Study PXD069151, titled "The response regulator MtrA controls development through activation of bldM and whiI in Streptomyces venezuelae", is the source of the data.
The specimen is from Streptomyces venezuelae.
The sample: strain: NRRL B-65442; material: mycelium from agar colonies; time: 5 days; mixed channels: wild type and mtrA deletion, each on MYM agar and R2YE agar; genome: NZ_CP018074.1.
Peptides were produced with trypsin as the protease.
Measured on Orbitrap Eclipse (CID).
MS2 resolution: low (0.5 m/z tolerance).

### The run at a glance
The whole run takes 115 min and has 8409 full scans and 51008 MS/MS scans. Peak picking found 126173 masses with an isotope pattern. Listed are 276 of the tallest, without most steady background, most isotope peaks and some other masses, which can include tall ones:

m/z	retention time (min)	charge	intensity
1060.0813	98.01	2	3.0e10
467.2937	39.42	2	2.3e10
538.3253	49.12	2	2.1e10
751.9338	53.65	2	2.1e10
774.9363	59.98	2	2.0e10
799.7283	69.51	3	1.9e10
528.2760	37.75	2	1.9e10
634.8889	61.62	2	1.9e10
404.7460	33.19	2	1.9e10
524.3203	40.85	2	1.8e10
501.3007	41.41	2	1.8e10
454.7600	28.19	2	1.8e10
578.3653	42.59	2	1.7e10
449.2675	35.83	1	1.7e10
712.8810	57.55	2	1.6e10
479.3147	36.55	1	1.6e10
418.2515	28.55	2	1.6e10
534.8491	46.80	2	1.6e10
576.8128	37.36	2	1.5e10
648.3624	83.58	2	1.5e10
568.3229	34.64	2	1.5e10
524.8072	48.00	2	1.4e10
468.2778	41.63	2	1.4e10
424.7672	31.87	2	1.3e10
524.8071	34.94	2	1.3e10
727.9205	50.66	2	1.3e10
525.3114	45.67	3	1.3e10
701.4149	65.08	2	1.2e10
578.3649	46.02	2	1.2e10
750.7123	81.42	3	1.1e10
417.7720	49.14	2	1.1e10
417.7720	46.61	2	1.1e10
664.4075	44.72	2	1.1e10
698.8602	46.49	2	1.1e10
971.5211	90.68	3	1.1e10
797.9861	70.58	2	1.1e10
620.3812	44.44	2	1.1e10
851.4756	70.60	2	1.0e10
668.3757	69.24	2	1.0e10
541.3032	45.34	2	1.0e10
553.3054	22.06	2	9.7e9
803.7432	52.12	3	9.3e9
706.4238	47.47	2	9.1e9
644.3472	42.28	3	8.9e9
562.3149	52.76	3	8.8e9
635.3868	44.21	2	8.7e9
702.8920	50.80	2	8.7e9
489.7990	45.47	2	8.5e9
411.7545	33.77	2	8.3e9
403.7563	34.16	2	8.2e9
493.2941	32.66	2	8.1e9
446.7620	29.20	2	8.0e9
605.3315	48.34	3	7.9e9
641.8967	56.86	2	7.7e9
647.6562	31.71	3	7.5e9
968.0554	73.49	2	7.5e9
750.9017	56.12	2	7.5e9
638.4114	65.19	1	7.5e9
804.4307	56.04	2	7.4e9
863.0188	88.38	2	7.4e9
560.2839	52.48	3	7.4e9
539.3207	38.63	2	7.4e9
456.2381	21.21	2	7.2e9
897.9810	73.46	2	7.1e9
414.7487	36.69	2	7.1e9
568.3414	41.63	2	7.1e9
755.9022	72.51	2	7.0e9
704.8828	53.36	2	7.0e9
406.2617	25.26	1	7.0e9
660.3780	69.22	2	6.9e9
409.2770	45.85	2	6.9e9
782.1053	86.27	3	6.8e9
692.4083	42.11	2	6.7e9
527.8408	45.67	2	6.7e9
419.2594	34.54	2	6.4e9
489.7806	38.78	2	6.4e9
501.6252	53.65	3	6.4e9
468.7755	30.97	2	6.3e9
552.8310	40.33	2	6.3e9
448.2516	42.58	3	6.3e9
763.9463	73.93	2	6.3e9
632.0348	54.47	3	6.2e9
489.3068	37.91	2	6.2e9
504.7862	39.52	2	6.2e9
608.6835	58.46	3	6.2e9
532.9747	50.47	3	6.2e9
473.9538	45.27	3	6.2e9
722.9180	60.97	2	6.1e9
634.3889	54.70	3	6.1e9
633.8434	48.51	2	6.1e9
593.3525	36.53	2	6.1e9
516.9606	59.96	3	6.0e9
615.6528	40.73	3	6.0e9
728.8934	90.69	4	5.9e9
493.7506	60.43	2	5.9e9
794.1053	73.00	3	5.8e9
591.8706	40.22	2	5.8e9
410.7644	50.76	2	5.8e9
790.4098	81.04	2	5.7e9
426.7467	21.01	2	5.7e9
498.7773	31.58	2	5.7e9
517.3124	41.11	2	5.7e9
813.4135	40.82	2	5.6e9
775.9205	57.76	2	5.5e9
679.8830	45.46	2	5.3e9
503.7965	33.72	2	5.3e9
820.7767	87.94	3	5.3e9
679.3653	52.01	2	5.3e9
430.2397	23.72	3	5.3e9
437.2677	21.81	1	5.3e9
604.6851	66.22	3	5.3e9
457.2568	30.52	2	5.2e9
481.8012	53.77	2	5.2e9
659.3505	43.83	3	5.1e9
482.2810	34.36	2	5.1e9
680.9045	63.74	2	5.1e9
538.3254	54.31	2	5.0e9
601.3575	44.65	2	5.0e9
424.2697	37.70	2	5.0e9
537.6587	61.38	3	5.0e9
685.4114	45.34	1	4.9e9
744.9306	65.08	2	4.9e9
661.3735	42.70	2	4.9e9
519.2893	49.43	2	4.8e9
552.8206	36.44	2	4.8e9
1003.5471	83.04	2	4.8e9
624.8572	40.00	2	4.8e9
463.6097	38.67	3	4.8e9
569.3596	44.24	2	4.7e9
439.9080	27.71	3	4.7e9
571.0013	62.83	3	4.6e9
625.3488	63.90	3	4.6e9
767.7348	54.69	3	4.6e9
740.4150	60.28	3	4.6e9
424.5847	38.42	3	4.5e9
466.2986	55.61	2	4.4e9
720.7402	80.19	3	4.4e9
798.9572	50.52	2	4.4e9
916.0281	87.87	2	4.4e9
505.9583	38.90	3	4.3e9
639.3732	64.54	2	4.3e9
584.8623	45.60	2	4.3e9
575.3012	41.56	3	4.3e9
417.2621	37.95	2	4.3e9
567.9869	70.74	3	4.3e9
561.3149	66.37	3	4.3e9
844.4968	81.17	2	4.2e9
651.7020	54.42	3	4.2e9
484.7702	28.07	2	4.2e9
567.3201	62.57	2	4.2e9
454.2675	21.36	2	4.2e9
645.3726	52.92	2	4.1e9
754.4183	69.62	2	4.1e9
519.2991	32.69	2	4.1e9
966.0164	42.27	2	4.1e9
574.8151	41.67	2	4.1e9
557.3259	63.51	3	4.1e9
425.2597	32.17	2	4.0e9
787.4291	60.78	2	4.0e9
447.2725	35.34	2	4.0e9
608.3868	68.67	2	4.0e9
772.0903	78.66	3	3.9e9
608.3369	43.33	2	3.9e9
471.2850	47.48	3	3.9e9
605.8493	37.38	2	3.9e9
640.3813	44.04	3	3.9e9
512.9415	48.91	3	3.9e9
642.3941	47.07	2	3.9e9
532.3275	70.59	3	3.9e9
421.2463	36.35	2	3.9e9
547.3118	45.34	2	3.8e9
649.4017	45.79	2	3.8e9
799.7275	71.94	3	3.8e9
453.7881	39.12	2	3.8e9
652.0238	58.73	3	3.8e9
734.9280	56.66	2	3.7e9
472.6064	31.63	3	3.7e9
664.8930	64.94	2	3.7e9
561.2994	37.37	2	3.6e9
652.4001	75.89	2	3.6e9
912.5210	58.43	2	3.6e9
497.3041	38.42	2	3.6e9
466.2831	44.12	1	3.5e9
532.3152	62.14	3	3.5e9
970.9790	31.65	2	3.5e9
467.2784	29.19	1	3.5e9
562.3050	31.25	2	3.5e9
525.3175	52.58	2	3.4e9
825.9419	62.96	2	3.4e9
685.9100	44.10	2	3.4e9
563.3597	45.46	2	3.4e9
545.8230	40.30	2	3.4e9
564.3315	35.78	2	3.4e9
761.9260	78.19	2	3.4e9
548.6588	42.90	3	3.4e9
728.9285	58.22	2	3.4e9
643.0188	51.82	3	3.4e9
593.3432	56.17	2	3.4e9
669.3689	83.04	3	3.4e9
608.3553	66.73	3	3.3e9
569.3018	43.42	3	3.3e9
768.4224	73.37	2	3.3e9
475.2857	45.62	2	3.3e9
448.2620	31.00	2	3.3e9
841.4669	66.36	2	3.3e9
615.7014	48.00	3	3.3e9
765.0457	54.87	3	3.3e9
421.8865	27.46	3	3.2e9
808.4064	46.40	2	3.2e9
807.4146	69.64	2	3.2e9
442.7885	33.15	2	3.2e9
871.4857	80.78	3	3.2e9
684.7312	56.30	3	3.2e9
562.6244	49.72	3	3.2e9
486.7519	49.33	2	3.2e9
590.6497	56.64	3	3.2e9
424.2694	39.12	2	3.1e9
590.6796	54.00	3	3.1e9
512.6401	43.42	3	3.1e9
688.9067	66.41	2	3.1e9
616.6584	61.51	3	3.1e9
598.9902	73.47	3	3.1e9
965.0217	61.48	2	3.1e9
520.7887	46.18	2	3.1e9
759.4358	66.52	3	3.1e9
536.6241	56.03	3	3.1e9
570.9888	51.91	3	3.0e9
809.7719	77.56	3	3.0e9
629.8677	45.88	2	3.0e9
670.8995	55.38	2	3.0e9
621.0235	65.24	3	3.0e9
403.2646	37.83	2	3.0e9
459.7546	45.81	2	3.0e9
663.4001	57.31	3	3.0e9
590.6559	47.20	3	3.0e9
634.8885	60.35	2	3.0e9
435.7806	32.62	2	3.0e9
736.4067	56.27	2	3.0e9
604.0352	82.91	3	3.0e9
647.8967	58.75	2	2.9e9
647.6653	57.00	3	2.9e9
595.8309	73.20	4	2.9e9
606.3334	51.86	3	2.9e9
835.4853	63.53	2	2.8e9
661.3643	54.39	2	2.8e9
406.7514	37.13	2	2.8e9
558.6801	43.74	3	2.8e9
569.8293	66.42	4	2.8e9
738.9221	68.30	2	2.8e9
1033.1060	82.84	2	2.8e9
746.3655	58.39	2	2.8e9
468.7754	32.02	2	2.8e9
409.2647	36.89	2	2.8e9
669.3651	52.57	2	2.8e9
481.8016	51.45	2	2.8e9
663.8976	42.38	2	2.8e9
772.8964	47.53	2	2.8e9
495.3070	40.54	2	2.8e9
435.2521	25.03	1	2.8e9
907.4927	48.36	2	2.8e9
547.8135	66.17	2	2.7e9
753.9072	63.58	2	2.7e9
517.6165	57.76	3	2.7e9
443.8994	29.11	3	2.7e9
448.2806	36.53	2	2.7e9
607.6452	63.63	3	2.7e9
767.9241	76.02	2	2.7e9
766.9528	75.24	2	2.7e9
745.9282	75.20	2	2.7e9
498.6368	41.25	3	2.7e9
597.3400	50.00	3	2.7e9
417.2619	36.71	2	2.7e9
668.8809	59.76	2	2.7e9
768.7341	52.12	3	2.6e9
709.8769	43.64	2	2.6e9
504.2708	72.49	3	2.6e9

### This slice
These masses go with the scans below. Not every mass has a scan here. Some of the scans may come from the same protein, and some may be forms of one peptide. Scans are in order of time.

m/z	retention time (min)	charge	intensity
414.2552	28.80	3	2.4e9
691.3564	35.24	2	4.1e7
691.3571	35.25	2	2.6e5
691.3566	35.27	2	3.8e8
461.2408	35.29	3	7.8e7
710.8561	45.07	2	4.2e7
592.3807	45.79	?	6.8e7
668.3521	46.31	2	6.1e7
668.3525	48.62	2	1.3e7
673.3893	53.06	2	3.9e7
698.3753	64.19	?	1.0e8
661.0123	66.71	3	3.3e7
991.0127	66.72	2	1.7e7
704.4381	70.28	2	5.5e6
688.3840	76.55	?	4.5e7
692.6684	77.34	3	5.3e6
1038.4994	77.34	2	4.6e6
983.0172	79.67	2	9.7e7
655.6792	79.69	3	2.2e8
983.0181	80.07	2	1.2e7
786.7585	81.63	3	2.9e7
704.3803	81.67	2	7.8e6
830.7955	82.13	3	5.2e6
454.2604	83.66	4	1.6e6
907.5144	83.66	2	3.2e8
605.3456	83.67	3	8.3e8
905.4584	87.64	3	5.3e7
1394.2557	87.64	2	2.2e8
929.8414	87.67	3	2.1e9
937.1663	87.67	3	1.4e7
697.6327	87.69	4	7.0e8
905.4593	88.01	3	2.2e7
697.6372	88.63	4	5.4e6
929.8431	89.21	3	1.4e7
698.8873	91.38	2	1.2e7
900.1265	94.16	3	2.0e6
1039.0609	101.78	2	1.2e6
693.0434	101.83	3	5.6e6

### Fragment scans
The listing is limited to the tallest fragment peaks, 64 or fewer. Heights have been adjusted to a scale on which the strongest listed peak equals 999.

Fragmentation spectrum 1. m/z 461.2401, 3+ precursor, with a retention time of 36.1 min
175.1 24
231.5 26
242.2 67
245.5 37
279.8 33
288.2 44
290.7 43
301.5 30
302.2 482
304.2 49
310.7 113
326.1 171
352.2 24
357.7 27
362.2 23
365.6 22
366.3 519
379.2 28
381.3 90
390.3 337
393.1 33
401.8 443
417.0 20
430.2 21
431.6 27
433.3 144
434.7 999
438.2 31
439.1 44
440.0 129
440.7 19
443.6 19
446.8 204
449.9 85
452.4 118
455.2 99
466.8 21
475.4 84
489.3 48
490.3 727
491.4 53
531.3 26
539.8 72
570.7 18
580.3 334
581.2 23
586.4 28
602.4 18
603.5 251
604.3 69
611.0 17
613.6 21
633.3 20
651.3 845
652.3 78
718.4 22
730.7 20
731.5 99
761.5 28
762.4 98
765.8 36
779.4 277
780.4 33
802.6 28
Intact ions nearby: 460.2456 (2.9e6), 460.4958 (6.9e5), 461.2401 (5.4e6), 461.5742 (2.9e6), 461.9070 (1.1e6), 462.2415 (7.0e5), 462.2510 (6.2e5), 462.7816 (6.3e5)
Shortlist: {"[+304.2071]-GQIQAM[+15.9949]EER": 0.99}
From: Elongation factor G (fusA, A0A5P2AW13)
Identified fragments: y1 175.1, y4^2 290.7, b3^2 302.2, y2 304.2, y5^2 326.1, b1 362.2, b4^2 366.3, y6-18^2 381.3, y6^2 390.3, b5^2 401.8, y3 433.3, y7^2 446.8, b6^2 475.4, b2 490.3, b2 isotope 491.4, b7^2 539.8, y4 580.3, y4 isotope 581.2, b3 603.5, b3 isotope 604.3, y5 651.3, y5 isotope 652.3, b4 731.5, y6-17 762.4, y6 779.4, y6 isotope 780.4, b5 802.6

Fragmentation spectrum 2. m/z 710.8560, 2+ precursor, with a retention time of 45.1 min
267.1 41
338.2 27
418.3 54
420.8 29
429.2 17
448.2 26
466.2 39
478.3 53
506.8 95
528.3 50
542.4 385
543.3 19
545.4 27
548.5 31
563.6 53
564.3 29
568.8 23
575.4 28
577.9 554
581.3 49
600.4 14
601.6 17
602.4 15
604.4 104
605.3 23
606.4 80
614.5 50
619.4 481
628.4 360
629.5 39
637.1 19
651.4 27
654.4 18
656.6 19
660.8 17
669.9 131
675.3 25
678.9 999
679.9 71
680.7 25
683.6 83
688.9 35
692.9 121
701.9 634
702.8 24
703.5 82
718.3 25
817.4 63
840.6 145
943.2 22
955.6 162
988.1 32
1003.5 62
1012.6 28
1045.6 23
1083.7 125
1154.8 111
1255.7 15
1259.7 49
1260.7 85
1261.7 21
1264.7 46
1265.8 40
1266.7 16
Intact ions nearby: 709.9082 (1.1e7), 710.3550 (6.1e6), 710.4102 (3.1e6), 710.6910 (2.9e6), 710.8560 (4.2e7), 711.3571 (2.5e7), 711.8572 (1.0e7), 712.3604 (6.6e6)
Shortlist: {"[+304.2071]-IGEVHDGAATM[+15.9949]": 0.99}
From: Elongation factor G (fusA, A0A5P2AW13)
Identified fragments: y2 267.1, y3 338.2, b1 418.3, y5-18 448.2, y5 466.2, b7^2 506.8, b8^2 542.4, b9^2 577.9, y6 581.3, b3 604.4, b3 isotope 605.3, b10-18^2 619.4, b10^2 628.4, p-18^2 701.9, b4 703.5, y7 718.3, y8 817.4, b5 840.6, b6 955.6, y10 1003.5, b7 1012.6, b8 1083.7, b9 1154.8, b10 1255.7

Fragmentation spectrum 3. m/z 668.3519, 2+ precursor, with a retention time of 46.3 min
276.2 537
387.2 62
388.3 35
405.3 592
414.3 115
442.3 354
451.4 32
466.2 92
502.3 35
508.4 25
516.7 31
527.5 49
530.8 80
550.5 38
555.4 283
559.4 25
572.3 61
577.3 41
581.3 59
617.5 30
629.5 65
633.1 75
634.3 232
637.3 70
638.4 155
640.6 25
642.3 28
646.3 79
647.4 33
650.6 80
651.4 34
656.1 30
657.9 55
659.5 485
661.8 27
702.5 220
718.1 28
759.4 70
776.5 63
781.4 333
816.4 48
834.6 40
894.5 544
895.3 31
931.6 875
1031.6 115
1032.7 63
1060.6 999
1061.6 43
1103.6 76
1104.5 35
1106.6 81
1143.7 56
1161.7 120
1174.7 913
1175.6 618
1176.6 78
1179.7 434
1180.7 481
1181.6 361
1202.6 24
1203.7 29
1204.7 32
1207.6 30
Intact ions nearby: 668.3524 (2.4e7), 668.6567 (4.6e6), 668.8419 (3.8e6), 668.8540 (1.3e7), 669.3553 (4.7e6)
Shortlist: {"[+304.2071]-HLFGGDETR": 0.99}
From: Phosphonatase-like hydrolase (DEJ46_25335, A0A5P2B0Z1)
Identified fragments: y2 276.2, y3-18 387.2, y3 405.3, a1 414.3, b1 442.3, b6^2 466.2, y4-18 502.3, a2 527.5, b7^2 530.8, b2 555.4, y5-18 559.4, y5 577.3, y6 634.3, p-18^2 659.5, b3 702.5, b4 759.4, y7 781.4, b5 816.4, y8 894.5, y8 isotope 895.3, b6 931.6, b7 1060.6, b7 isotope 1061.6, b8-18 1143.7, b8 1161.7

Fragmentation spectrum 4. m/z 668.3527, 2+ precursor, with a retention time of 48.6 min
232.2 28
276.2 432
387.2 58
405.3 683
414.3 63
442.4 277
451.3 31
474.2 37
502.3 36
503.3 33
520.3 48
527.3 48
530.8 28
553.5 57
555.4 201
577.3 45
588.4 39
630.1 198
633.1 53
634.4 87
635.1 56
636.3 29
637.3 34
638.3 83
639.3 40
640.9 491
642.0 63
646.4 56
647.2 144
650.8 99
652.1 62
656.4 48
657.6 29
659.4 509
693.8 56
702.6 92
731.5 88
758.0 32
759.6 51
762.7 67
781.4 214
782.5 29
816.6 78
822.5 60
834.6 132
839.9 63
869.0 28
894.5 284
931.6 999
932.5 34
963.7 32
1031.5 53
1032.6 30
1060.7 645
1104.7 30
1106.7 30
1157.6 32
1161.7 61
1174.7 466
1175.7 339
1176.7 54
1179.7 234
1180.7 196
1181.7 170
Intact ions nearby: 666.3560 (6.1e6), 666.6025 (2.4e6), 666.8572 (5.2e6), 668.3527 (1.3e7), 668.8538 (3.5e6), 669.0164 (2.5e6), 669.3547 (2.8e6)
The same precursor as scan 3, but 2 min later. Recurring here: that scan's b7, b8, y2, y3, y5, y6, y7 and y8.
Shortlist: {"[+304.2071]-HLFGGDETR": 0.99}
From: Phosphonatase-like hydrolase (DEJ46_25335, A0A5P2B0Z1)
Identified fragments: y2 276.2, y3 405.3, a1 414.3, b1 442.4, y4-18 502.3, y4 520.3, b2 555.4, y5 577.3, y6 634.4, p-18^2 659.4, b3 702.6, a4 731.5, b4 759.6, y7 781.4, y7 isotope 782.5, b5 816.6, y8 894.5, b6 931.6, b6 isotope 932.5, b7 1060.7, b8 1161.7

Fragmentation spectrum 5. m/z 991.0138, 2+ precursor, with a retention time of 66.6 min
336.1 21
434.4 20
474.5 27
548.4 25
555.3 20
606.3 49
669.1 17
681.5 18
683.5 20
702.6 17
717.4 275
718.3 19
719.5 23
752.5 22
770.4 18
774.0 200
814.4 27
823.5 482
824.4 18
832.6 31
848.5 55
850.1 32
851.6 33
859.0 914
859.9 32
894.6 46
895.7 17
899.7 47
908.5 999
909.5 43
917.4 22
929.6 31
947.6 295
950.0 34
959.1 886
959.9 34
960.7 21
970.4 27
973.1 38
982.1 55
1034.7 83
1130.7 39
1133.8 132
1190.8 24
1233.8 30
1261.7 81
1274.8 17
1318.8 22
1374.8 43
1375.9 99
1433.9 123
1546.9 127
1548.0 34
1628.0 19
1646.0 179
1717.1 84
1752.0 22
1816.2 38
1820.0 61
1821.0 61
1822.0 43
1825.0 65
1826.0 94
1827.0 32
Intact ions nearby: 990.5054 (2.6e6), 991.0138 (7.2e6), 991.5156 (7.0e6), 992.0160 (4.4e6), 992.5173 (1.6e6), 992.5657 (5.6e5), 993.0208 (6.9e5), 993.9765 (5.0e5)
Shortlist: {"[+304.2071]-REEIDSVGAGDIVAVM[+15.9949]": 0.99}
From: Elongation factor G (fusA, A0A5P2AW13)
Identified fragments: y3 336.1, y5 548.4, b11^2 717.4, b3 719.5, b12^2 774.0, b13^2 823.5, b4 832.6, y9 848.5, b14^2 859.0, b15^2 908.5, y10 or b5 947.6, p-18^2 982.1, b6 or y11 1034.7, b7 1133.8, b8 1190.8, a9 1233.8, b9 1261.7, b10 1318.8, b11 1433.9, b12 1546.9, b12 isotope 1548.0, b13-18 1628.0, b13 1646.0, b14 1717.1, b15 1816.2

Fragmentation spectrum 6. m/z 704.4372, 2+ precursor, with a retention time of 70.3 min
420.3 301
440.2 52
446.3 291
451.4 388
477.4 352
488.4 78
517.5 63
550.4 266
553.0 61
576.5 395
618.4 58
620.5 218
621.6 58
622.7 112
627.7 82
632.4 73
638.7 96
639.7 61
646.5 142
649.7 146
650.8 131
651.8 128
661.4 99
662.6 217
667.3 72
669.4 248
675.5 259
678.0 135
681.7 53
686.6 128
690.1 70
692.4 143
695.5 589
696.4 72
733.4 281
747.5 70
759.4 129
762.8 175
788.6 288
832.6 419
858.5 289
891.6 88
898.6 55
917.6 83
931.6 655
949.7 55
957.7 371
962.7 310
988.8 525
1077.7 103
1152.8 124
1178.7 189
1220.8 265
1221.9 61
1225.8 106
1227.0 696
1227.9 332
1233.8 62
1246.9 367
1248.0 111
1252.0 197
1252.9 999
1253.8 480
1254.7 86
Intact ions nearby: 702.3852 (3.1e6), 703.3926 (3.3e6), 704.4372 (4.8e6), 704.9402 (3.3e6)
Shortlist: {"[+304.2071]-DPELVVK[+304.2071]": 0.99}
From: a variant or close relative of Elongation factor G (fusA, A0A5P2AW13)
Identified fragments: b1 420.3, y5^2 446.3, y1 451.4, b2 517.5, y2 550.4, a3 618.4, y3-17 632.4, b3 646.5, y3 649.7, p-18^2 695.5, b4 759.4, b5 858.5, y5 891.6, b6 957.7, y6 988.8

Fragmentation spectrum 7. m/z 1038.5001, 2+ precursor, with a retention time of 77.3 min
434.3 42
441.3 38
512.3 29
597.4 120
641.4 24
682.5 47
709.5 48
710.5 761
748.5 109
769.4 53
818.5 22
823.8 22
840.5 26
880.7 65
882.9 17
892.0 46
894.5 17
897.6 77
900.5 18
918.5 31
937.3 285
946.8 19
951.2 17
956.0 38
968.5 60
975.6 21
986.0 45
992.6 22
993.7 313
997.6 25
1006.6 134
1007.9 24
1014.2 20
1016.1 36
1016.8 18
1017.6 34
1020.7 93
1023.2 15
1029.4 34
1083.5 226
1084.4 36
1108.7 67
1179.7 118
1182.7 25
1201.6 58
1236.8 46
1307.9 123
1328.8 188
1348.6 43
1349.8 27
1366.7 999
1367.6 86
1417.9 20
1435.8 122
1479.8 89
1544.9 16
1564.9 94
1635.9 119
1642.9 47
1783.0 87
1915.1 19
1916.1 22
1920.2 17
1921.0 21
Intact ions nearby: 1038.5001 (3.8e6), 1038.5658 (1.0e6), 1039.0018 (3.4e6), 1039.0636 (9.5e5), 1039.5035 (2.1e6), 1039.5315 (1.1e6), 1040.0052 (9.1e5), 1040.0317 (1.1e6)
Shortlist: {"[+304.2071]-EYIPSVDAGAQEAM[+15.9949]QF": 0.99}
From: Elongation factor G (fusA, A0A5P2AW13)
Identified fragments: b1 434.3, y3 441.3, y4 512.3, b2 597.4, y5 641.4, a3 682.5, b3 710.5, y6 769.4, y7 840.5, b5 894.5, y8 897.6, y9 968.5, b6-18 975.6, b6 993.7, y10 1083.5, y10 isotope 1084.4, b7 1108.7, b8 1179.7, y11 1182.7, b9 1236.8, b10 1307.9, y13-18 1348.6, y13 1366.7, y13 isotope 1367.6, b11-18 1417.9, b11 1435.8, y14 1479.8, b12 1564.9, b13 1635.9, y15 1642.9, b14 1783.0

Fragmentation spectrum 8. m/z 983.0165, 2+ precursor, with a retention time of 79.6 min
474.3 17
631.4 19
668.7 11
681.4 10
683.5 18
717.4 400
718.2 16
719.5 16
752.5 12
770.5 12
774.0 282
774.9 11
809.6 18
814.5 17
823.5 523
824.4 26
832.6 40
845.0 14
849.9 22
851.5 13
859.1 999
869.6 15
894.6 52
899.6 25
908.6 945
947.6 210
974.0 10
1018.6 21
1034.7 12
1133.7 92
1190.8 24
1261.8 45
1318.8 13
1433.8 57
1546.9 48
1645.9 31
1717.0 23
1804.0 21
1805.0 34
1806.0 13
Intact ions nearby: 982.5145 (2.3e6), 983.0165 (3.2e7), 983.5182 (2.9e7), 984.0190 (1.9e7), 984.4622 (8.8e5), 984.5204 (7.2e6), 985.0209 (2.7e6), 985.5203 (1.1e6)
Against scan 5, this peptide measures about 15.99 Da lighter. The peaks in common include scan 5's b11^2, b12, b12^2, b13, b13^2, b14, b14^2 and b15^2.
Shortlist: {"[+304.2071]-REEIDSVGAGDIVAVM": 0.99}
From: Elongation factor G (fusA, A0A5P2AW13)
Identified fragments: b11^2 717.4, b12^2 774.0, b13^2 823.5, b14^2 859.1, b15-18^2 899.6, b15^2 908.6, b5 947.6, y11 1018.6, b6 1034.7, y12 or b7 1133.7, b8 1190.8, b9 1261.8, b10 1318.8, b11 1433.8, b12 1546.9, b13 1645.9, b14 1717.0

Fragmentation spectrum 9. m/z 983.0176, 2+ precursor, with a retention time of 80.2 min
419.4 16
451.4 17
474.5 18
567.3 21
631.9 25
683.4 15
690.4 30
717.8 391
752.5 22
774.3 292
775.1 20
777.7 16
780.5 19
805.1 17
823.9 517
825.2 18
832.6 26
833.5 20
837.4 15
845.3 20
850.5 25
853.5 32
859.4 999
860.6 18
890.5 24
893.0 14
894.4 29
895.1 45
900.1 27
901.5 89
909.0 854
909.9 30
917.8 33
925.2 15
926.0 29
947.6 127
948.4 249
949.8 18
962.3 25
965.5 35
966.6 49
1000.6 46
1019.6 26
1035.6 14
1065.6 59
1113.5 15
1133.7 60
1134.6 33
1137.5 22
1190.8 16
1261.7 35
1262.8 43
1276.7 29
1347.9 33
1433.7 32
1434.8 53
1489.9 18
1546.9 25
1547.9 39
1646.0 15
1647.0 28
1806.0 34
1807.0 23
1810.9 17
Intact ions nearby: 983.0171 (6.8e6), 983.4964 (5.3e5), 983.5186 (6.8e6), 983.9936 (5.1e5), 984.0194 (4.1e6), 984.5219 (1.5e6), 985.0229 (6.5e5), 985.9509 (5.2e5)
The same precursor as scan 8. The peaks in common include that scan's b11, b11^2, b12, b12^2, b13, b13^2, b14^2 and b15^2.
Shortlist: {"[+304.2071]-REEIDSVGAGDIVAVM": 0.98}
From: Elongation factor G (fusA, A0A5P2AW13)
Identified fragments: y4 419.4, b11^2 717.8, b12^2 774.3, b13^2 823.9, b14^2 859.4, b15^2 909.0, b5 947.6, y11-18 1000.6, b8 1190.8, b9 1261.7, b11 1433.7, b12 1546.9, b13 1646.0

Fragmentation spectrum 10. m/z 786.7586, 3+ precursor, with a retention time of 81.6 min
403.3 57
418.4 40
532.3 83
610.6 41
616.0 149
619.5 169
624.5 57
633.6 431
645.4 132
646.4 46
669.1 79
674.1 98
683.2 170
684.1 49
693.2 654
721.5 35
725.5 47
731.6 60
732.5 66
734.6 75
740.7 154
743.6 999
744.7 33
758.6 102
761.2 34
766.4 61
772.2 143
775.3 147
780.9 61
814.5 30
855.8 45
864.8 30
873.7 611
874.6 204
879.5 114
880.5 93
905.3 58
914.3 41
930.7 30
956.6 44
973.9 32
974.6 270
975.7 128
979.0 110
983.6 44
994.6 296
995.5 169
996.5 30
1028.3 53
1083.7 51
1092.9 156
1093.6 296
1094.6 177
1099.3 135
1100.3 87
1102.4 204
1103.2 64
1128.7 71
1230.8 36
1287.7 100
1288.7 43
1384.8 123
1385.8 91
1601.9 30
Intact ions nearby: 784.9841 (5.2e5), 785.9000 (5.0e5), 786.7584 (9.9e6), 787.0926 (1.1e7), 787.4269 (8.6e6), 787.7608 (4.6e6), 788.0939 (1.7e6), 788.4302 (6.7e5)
Shortlist: {"[+304.2071]-INIIDTPGHVDFTVEVER": 0.99}
From: Elongation factor G (fusA, A0A5P2AW13)
Identified fragments: y3 403.3, b1 418.4, y4 532.3, y10^2 616.0, b9-18^2 624.5, b9^2 633.6, b3 645.4, b3 isotope 646.4, b10-18^2 674.1, b10^2 683.2, y12^2 693.2, b11-18^2 731.6, y6 732.5, y13-18^2 734.6, b11^2 740.7, y13^2 743.6, b4 758.6, p-18^3 780.9, b13^2 864.8, b5 873.7, b5 isotope 874.6, y7 879.5, b6-18 956.6, b6 974.6, b6 isotope 975.7, b15^2 979.0, y8 994.6, y8 isotope 995.5, b16^2 1028.3, b17-18^2 1083.7, b17^2 1092.9, y9 1093.6, y9 isotope 1094.6, b8 1128.7, y10 1230.8, y11 1287.7, y11 isotope 1288.7, y12 1384.8, y12 isotope 1385.8

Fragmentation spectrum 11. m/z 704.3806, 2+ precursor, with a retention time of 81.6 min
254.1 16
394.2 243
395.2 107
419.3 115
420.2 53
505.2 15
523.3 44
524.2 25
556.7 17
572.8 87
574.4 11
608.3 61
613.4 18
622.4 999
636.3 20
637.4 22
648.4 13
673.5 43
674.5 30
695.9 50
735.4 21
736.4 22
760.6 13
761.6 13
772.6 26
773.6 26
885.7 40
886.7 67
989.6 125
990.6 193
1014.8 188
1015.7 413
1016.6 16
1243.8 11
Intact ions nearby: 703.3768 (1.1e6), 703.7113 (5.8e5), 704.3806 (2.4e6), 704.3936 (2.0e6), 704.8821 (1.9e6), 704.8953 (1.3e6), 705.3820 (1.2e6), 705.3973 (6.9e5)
Shortlist: {"[+304.2071]-ASPVILEPMM[+15.9949]": 0.40, "[+304.2071]-ASPVLLEPMM[+15.9949]": 0.15, "[+304.2071]-ASPVLLEPM[+15.9949]M": 0.10}
From: Elongation factor G (fusA, A0A5P2AW13), if the peptide is right
Identified fragments, assuming the first: y3 394.2, y4-18 505.2, y4 523.3, b5 772.6, b6 885.7, b7 1014.8

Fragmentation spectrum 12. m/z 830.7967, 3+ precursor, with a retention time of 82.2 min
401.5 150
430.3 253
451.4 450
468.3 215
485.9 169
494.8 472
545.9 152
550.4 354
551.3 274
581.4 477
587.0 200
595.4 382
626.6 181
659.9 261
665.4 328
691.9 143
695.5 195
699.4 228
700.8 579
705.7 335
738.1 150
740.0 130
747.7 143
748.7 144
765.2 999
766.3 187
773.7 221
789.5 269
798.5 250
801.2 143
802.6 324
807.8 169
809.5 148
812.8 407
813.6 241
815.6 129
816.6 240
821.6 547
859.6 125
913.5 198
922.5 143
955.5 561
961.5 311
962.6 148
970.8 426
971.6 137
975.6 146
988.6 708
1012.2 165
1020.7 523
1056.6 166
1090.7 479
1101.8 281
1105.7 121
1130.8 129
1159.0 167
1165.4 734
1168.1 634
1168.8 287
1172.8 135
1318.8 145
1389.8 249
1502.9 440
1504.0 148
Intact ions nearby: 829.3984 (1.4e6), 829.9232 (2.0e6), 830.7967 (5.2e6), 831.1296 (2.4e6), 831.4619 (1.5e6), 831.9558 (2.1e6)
Shortlist: {"[+304.2071]-YLPSPLDVEAIEGHDVK[+304.2071]": 0.99}
From: Elongation factor G (fusA, A0A5P2AW13)
Identified fragments: y1 451.4, b1 468.3, y6^2 494.8, y2 550.4, b2 581.4, y8^2 587.0, b8^2 595.4, b9^2 659.9, y3 665.4, y10-18^2 691.9, b10^2 695.5, y10^2 700.8, y4 802.6, b12^2 816.6, y5 859.6, b14^2 913.5, y15^2 955.5, b6 975.6, y6 988.6, y16^2 1012.2, b16^2 1020.7, b7 1090.7, y7 1101.8, y8 1172.8, b9 1318.8, b10 1389.8, b11 1502.9, b11 isotope 1504.0

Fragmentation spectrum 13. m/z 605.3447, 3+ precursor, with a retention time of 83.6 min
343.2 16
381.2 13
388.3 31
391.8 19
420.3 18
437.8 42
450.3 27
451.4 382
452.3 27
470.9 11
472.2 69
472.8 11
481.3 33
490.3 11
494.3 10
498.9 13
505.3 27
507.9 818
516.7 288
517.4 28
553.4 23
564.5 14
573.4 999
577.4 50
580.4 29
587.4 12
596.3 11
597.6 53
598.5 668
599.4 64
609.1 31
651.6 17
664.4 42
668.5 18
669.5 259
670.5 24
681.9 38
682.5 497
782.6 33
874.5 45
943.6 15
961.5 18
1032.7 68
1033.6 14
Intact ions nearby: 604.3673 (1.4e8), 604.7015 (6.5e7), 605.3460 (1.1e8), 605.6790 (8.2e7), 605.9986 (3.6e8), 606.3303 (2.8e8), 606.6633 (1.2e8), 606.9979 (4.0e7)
Shortlist: {"[+304.2071]-DDEPLSALAFK[+304.2071]": 0.99}
From: Elongation factor G (fusA, A0A5P2AW13)
Identified fragments: b5^2 437.8, y1 451.4, y1 isotope 452.3, b6^2 481.3, b7-18^2 507.9, b7^2 516.7, b8^2 573.4, y2-18 580.4, y2 598.5, y2 isotope 599.4, b9^2 609.1, b3 664.4, y3 669.5, y3 isotope 670.5, b10^2 682.5, y4 782.6, b5 874.5, b7 1032.7, b7 isotope 1033.6

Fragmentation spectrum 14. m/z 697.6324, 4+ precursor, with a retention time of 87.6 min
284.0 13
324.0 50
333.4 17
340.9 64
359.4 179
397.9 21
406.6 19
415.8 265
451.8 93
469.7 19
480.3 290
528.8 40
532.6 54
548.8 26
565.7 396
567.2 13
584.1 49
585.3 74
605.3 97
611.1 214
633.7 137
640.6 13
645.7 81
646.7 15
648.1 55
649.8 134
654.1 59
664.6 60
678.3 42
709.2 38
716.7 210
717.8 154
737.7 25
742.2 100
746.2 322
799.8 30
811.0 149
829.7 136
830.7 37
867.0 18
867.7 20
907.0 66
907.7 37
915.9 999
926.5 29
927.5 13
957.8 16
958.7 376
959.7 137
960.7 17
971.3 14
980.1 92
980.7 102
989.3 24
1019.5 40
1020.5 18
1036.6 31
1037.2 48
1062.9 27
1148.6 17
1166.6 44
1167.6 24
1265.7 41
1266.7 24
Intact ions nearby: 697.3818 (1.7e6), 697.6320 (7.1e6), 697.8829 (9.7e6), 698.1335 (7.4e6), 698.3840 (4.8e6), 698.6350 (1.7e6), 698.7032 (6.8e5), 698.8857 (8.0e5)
Shortlist: {"[+304.2071]-VQIAIEPIEGGDASYEFVNK[+304.2071]": 0.99}
From: Elongation factor G (fusA, A0A5P2AW13)
Identified fragments: b6^2 480.3, b2 532.6, y2 565.7, b3 645.7, b3 isotope 646.7, b9^2 649.8, y3 664.6, b4 716.7, y11^2 746.2, b13^2 799.8, b5 829.7, b5 isotope 830.7, y14^2 or b15-18^2 915.9, b6 958.7, b6 isotope 959.7, y15^2 980.1, b16^2 989.3, b17^2 1062.9

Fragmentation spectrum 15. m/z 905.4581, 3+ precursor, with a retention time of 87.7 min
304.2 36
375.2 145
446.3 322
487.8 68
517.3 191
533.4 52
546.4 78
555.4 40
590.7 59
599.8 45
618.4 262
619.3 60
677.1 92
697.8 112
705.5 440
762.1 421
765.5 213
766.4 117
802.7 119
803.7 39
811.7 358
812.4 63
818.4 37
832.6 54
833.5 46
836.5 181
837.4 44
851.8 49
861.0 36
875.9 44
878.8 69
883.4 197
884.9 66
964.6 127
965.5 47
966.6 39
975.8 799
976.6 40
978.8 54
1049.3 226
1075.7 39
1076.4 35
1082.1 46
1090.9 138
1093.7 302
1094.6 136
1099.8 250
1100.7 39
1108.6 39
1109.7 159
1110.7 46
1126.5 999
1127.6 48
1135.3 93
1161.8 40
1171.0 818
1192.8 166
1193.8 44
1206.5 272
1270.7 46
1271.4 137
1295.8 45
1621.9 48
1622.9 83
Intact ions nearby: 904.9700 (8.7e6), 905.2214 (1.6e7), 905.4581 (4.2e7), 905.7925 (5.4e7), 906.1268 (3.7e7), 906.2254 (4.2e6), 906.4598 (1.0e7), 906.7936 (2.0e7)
Shortlist: {"[+304.2071]-LDM[+15.9949]AGTTVADGGLVEQAFTAAAER": 0.99}
From: Phosphonatase-like hydrolase (DEJ46_25335, A0A5P2B0Z1)
Identified fragments: y2 304.2, y3 375.2, y4 446.3, y5 517.3, b2 533.4, y6 618.4, y6 isotope 619.3, b11^2 677.1, b12^2 705.5, b13^2 762.1, y7 765.5, y7 isotope 766.4, b14-18^2 802.7, b14^2 811.7, y8-18 818.4, y8 836.5, y8 isotope 837.4, y9 964.6, y9 isotope 965.5, b17^2 975.8, b18^2 1049.3, y10-18 1075.7, y10 1093.7, y10 isotope 1094.6, b19^2 1099.8, b8 1109.7, b8 isotope 1110.7, b20-18^2 1126.5, b20^2 1135.3, b21-18^2 1161.8, b21^2 1171.0, y11 1192.8, y11 isotope 1193.8, b22^2 1206.5, b23^2 1270.7, b10 1295.8, b14 1621.9

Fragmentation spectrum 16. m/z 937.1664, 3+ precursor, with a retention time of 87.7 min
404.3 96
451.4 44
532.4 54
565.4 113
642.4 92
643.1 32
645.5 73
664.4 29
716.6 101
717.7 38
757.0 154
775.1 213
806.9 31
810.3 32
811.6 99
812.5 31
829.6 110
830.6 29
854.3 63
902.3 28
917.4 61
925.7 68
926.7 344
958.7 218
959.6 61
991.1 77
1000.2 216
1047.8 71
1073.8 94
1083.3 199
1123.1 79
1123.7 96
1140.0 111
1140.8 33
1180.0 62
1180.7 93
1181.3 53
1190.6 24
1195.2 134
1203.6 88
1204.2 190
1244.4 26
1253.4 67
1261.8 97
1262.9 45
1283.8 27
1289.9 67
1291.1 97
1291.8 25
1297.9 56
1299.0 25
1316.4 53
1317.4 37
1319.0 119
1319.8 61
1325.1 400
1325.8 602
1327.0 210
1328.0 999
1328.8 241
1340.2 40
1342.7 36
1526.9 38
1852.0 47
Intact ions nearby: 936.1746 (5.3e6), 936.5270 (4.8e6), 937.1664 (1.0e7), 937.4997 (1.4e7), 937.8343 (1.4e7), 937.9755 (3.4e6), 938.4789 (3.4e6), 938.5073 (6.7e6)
Shortlist: not identified

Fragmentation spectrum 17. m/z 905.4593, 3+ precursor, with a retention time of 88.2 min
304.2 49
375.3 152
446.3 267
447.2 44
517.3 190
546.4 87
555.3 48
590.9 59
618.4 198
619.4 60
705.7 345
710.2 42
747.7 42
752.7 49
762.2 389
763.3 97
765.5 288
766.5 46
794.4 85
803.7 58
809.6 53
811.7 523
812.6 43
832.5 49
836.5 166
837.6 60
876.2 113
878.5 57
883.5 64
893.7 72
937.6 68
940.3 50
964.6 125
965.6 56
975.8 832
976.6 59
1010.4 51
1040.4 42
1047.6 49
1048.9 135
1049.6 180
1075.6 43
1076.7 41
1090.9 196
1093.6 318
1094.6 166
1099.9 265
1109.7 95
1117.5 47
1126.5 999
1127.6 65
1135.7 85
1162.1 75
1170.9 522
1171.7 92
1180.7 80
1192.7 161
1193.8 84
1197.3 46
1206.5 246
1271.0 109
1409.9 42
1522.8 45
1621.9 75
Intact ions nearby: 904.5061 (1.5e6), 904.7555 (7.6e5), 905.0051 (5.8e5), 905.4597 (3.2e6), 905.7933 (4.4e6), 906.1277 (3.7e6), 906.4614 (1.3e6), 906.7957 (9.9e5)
The same precursor as scan 15. Shared peaks include that scan's y4, y5, y6, y7, y8, y9, y10 and y11.
Shortlist: {"[+304.2071]-LDM[+15.9949]AGTTVADGGLVEQAFTAAAER": 0.99}
From: Phosphonatase-like hydrolase (DEJ46_25335, A0A5P2B0Z1)
Identified fragments: y2 304.2, y3 375.3, y4 446.3, y4 isotope 447.2, y5 517.3, y6 618.4, y6 isotope 619.4, b12^2 705.7, b13^2 762.2, y7 765.5, y7 isotope 766.5, y16-18^2 794.4, y16^2 803.7, b14^2 811.7, y8 836.5, y8 isotope 837.6, b15^2 876.2, b16^2 940.3, y9 964.6, y9 isotope 965.6, b17^2 975.8, b18^2 1048.9, y10-18 1075.6, y10 1093.6, y10 isotope 1094.6, b19^2 1099.9, b8 1109.7, b20-18^2 1126.5, b21^2 1170.9, b9 1180.7, y11 1192.7, y11 isotope 1193.8, b22-18^2 1197.3, b22^2 1206.5, b23^2 1271.0, b13 1522.8, b14 1621.9

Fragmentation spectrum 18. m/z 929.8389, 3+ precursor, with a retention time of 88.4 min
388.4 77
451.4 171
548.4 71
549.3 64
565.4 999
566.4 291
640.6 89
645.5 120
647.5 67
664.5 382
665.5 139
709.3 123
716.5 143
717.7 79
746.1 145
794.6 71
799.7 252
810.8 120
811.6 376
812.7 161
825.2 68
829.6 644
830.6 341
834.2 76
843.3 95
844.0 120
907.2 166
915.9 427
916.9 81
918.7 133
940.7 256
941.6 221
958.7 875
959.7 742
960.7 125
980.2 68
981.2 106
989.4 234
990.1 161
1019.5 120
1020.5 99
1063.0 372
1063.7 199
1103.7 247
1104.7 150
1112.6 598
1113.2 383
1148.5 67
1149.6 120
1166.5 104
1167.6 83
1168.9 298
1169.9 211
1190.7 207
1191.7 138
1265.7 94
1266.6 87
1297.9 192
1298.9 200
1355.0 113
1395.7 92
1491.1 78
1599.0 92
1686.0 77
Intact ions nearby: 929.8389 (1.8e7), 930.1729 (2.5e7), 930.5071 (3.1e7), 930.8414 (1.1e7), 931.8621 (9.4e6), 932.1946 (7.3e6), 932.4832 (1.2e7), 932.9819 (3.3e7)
The same neutral mass as scan 14, at another charge. Shared peaks include that scan's b5, b6, b13^2, b16^2, b17^2, y2, y3 and y11^2.
Shortlist: {"[+304.2071]-VQIAIEPIEGGDASYEFVNK[+304.2071]": 0.99}
From: Elongation factor G (fusA, A0A5P2AW13)
Identified fragments: y1 451.4, y2-17 548.4, y2 565.4, y2 isotope 566.4, b3 645.5, y3-17 647.5, y3 664.5, y3 isotope 665.5, b4 716.5, y11^2 746.1, y4-17 794.6, b13^2 799.7, y12^2 810.8, y4 811.6, b5 829.6, b5 isotope 830.6, b14-18^2 834.2, b14^2 843.3, y14^2 915.9, y5 940.7, b6 958.7, b16^2 989.4, b17^2 1063.0, y6 1103.7, y6 isotope 1104.7, b18^2 1112.6, b8 1168.9, b8 isotope 1169.9, y7 1190.7, y7 isotope 1191.7, b9 1297.9, b10 1355.0

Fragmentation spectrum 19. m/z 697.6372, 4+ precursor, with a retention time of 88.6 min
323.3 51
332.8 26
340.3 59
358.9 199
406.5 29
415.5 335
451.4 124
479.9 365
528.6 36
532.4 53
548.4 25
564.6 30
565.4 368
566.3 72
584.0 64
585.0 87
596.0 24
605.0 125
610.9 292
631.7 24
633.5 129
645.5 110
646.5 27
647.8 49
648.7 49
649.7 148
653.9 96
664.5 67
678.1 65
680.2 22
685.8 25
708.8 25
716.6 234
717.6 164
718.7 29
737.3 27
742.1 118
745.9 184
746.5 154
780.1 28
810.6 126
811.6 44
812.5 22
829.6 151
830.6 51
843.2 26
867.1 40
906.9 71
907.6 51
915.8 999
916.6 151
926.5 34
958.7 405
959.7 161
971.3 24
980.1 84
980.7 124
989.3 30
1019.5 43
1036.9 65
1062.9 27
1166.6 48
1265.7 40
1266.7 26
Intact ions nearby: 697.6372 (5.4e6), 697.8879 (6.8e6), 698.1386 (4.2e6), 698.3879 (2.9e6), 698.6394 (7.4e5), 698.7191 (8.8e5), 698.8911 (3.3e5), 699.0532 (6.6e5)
The same precursor as scan 14. The peaks in common include scan 14's b4, b5, b6, b6^2, b9^2, y2, y3 and y11^2.
Shortlist: {"[+304.2071]-VQIAIEPIEGGDASYEFVNK[+304.2071]": 0.90}
From: Elongation factor G (fusA, A0A5P2AW13)
Identified fragments: y3^2 332.8, b4^2 358.9, b5^2 415.5, y1 451.4, b6^2 479.9, b2 532.4, y2-17 548.4, y2 565.4, y2 isotope 566.3, b8^2 585.0, y7^2 596.0, b3 645.5, b9^2 649.7, y3 664.5, b10^2 678.1, b4 716.6, y11^2 745.9, y12^2 810.6, b5 829.6, b5 isotope 830.6, b14^2 843.2, y13^2 867.1, y14^2 915.8, b6 958.7, b6 isotope 959.7, y15^2 or b16-18^2 980.1

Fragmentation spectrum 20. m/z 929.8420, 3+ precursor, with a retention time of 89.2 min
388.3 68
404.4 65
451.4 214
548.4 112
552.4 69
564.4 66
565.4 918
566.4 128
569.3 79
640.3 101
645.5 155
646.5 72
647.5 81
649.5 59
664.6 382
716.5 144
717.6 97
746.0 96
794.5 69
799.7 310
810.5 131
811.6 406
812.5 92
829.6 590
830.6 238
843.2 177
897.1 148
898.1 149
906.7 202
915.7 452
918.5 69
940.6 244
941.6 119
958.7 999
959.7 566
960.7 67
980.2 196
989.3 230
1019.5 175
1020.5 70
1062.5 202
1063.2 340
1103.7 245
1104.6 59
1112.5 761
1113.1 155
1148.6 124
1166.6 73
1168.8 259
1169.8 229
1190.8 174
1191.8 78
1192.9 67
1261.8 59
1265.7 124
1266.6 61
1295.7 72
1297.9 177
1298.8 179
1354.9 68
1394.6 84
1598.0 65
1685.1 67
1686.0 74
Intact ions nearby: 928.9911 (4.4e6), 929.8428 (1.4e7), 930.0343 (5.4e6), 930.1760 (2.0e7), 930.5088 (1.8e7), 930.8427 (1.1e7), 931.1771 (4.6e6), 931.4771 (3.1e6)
Same neutral mass as scan 14, at another charge, but 2 min later. The peaks in common include scan 14's b6, b9^2, b13^2, b16^2, b17^2, y2, y3 and y11^2.
Shortlist: {"[+304.2071]-VQIAIEPIEGGDASYEFVNK[+304.2071]": 0.99}
From: Elongation factor G (fusA, A0A5P2AW13)
Identified fragments: b1 404.4, y1 451.4, y2-17 548.4, y6^2 552.4, y2 565.4, y2 isotope 566.4, b3 645.5, y3-17 647.5, b9^2 649.5, y3 664.6, b4 716.5, y11^2 746.0, y4-17 794.5, b13^2 799.7, y12^2 810.5, y4 811.6, y4 isotope 812.5, b5 829.6, b5 isotope 830.6, b14^2 843.2, y14-18^2 906.7, y14^2 915.7, y5 940.6, y5 isotope 941.6, b6 958.7, b6 isotope 959.7, y15^2 or b16-18^2 980.2, b16^2 989.3, b17^2 1062.5, y6 1103.7, y6 isotope 1104.6, b18^2 1112.5, b8 1168.8, b8 isotope 1169.8, y7 1190.8, y7 isotope 1191.8, y8 1261.8, b9 1297.9, b9 isotope 1298.8, b10 1354.9, b13 1598.0, b14 1685.1, b14 isotope 1686.0

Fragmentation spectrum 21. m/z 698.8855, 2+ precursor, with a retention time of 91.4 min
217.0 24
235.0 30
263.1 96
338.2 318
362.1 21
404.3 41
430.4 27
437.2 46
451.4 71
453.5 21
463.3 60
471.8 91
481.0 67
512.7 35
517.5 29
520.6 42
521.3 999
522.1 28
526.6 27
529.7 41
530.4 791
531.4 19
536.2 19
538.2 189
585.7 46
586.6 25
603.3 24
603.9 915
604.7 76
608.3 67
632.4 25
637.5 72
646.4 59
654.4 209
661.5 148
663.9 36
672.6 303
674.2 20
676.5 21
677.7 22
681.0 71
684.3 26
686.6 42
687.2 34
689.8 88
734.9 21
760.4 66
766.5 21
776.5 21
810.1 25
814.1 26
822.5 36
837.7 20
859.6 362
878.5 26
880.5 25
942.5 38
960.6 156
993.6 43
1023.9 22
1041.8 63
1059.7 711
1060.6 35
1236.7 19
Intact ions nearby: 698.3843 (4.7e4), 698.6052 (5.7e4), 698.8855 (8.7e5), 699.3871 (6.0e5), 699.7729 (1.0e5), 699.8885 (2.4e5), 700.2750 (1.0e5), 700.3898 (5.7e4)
Shortlist: {"[+304.2071]-VLDGAVTVFDG": 0.99}
From: Elongation factor G (fusA, A0A5P2AW13)
Identified fragments: y3 338.2, b1 404.3, y4 437.2, b2 517.5, y5 538.2, b3 632.4, a4 661.5, p-18^2 689.8, b5 760.4, b6 859.6, y9 880.5, b7-18 942.5, b7 960.6, y10 993.6, b8-18 1041.8, b8 1059.7, b8 isotope 1060.6

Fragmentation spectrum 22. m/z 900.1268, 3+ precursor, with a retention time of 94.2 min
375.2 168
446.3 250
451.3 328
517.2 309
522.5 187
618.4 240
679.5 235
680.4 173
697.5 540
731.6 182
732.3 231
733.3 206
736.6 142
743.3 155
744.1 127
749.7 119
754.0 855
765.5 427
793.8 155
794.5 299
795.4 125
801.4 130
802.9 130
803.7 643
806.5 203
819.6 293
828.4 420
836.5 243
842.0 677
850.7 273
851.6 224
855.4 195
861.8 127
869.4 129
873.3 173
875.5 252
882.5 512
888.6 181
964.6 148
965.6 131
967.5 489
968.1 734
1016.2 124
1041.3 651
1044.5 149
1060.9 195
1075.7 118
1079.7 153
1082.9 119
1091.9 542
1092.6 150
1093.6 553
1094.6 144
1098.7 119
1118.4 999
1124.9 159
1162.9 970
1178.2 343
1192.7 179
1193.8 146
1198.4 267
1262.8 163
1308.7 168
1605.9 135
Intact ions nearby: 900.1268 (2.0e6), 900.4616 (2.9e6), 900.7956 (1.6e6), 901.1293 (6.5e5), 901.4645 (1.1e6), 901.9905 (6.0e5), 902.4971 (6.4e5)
Relative to scan 15, the neutral mass is about 15.99 Da lighter. Shared peaks include scan 15's y3, y4, y5, y6, y7, y8, y9 and y11. Moved by the same mass, divided by the ion's charge: scan 15's b12^2 to 697.5, b13^2 to 754.0, b17^2 to 967.5, b18^2 to 1041.3, b19^2 to 1091.9.
Shortlist: {"[+304.2071]-LDMAGTTVADGGLVEQAFTAAAER": 0.90}
From: Phosphonatase-like hydrolase (DEJ46_25335, A0A5P2B0Z1)
Identified fragments: y3 375.2, y4 446.3, y5 517.2, y6 618.4, b12^2 697.5, b13^2 754.0, y7 765.5, b14-18^2 or y16-18^2 794.5, b14^2 or y16^2 803.7, y8 836.5, b6-18 875.5, y9 964.6, b17^2 967.5, b18^2 1041.3, b19^2 1091.9, y10 or b8 1093.6, b21^2 1162.9, y11 1192.7, y11 isotope 1193.8, b22^2 1198.4, b23^2 1262.8, y16 or b14 1605.9

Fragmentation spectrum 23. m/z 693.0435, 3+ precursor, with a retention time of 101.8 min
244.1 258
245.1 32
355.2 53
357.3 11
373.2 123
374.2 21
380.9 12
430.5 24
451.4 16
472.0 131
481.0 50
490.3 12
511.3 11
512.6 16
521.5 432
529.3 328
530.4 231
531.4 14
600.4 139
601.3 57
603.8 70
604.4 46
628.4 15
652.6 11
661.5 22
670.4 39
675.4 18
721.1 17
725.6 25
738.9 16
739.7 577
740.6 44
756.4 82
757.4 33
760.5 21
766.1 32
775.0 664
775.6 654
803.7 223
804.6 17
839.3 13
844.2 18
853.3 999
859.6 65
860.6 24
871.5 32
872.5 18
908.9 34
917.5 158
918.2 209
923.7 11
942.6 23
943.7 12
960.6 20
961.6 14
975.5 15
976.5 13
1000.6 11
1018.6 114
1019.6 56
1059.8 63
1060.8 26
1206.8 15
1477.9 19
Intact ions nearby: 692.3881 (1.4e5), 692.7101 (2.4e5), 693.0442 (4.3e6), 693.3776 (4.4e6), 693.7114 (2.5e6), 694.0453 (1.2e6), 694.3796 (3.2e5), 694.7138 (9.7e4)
Relative to scan 21, the neutral mass is about 680.35 Da heavier. Recurring here: scan 21's b5, b6, b7 and b8. Moved by the same mass: scan 21's y3 to 1018.6 (y10 here).
Shortlist: {"[+304.2071]-VLDGAVTVFDGVAGVEPQ": 0.99}
From: Elongation factor G (fusA, A0A5P2AW13)
Identified fragments: y2 244.1, y3-18 355.2, y3 373.2, y3 isotope 374.2, b7-18^2 472.0, b7^2 481.0, y5 529.3, y6 600.4, y6 isotope 601.3, b9^2 603.8, a3 604.4, b12^2 739.7, y8 756.4, y8 isotope 757.4, b5 760.5, b13-18^2 766.1, b13^2 775.0, b14^2 803.7, b15^2 853.3, b6 859.6, b6 isotope 860.6, y9 871.5, y9 isotope 872.5, b16^2 917.5, b7-18 942.6, b7-18 isotope 943.7, b7 960.6, b7 isotope 961.6, y10 1018.6, y10 isotope 1019.6, b8 1059.8, b8 isotope 1060.8, b9 1206.8

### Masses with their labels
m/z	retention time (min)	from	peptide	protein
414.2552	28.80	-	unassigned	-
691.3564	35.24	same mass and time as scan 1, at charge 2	[+304.2071]-GQIQAM[+15.9949]EER	fusA
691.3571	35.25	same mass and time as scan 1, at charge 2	[+304.2071]-GQIQAM[+15.9949]EER	fusA
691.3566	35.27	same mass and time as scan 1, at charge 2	[+304.2071]-GQIQAM[+15.9949]EER	fusA
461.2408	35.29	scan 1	[+304.2071]-GQIQAM[+15.9949]EER	fusA
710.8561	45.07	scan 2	[+304.2071]-IGEVHDGAATM[+15.9949]	fusA
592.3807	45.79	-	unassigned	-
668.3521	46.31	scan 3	[+304.2071]-HLFGGDETR	Phosphonatase-like hydrolase (A0A5P2B0Z1)
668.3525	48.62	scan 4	[+304.2071]-HLFGGDETR	Phosphonatase-like hydrolase (A0A5P2B0Z1)
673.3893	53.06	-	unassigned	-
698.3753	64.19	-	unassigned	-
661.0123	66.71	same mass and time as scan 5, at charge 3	[+304.2071]-REEIDSVGAGDIVAVM[+15.9949]	fusA
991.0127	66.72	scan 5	[+304.2071]-REEIDSVGAGDIVAVM[+15.9949]	fusA
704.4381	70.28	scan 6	[+304.2071]-DPELVVK[+304.2071]	a variant or close relative of fusA
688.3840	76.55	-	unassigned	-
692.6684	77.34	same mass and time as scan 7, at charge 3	[+304.2071]-EYIPSVDAGAQEAM[+15.9949]QF	fusA
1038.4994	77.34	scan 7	[+304.2071]-EYIPSVDAGAQEAM[+15.9949]QF	fusA
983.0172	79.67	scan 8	[+304.2071]-REEIDSVGAGDIVAVM	fusA
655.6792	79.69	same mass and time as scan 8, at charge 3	[+304.2071]-REEIDSVGAGDIVAVM	fusA
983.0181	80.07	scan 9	[+304.2071]-REEIDSVGAGDIVAVM	fusA
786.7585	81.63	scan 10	[+304.2071]-INIIDTPGHVDFTVEVER	fusA
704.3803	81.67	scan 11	[+304.2071]-ASPVILEPMM[+15.9949] (only a guess)	fusA, if the peptide is right
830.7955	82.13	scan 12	[+304.2071]-YLPSPLDVEAIEGHDVK[+304.2071]	fusA
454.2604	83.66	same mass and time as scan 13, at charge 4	[+304.2071]-DDEPLSALAFK[+304.2071]	fusA
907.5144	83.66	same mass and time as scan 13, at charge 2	[+304.2071]-DDEPLSALAFK[+304.2071]	fusA
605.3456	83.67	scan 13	[+304.2071]-DDEPLSALAFK[+304.2071]	fusA
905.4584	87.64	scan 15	[+304.2071]-LDM[+15.9949]AGTTVADGGLVEQAFTAAAER	Phosphonatase-like hydrolase (A0A5P2B0Z1)
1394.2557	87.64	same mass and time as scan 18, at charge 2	[+304.2071]-VQIAIEPIEGGDASYEFVNK[+304.2071]	fusA
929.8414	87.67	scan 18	[+304.2071]-VQIAIEPIEGGDASYEFVNK[+304.2071]	fusA
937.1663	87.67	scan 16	unassigned	-
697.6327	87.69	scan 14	[+304.2071]-VQIAIEPIEGGDASYEFVNK[+304.2071]	fusA
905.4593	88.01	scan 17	[+304.2071]-LDM[+15.9949]AGTTVADGGLVEQAFTAAAER	Phosphonatase-like hydrolase (A0A5P2B0Z1)
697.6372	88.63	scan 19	[+304.2071]-VQIAIEPIEGGDASYEFVNK[+304.2071]	fusA
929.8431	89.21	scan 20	[+304.2071]-VQIAIEPIEGGDASYEFVNK[+304.2071]	fusA
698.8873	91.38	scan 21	[+304.2071]-VLDGAVTVFDG	fusA
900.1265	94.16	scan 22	[+304.2071]-LDMAGTTVADGGLVEQAFTAAAER	Phosphonatase-like hydrolase (A0A5P2B0Z1)
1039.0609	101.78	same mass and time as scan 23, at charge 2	[+304.2071]-VLDGAVTVFDGVAGVEPQ	fusA
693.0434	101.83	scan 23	[+304.2071]-VLDGAVTVFDGVAGVEPQ	fusA

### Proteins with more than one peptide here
- Scans 1, 2, 5, 6, 7, 8, 9, 10, 12, 13, 14, 18, 19, 20, 21 and 23: 11 peptides of Elongation factor G (fusA, A0A5P2AW13) or of its close relatives. Scan 11 may belong here too.
- Scans 3, 4, 15, 17 and 22: 2 peptides of Phosphonatase-like hydrolase (DEJ46_25335, A0A5P2B0Z1). These scans cover residues 18-41 and 67-75 of its 234 residues.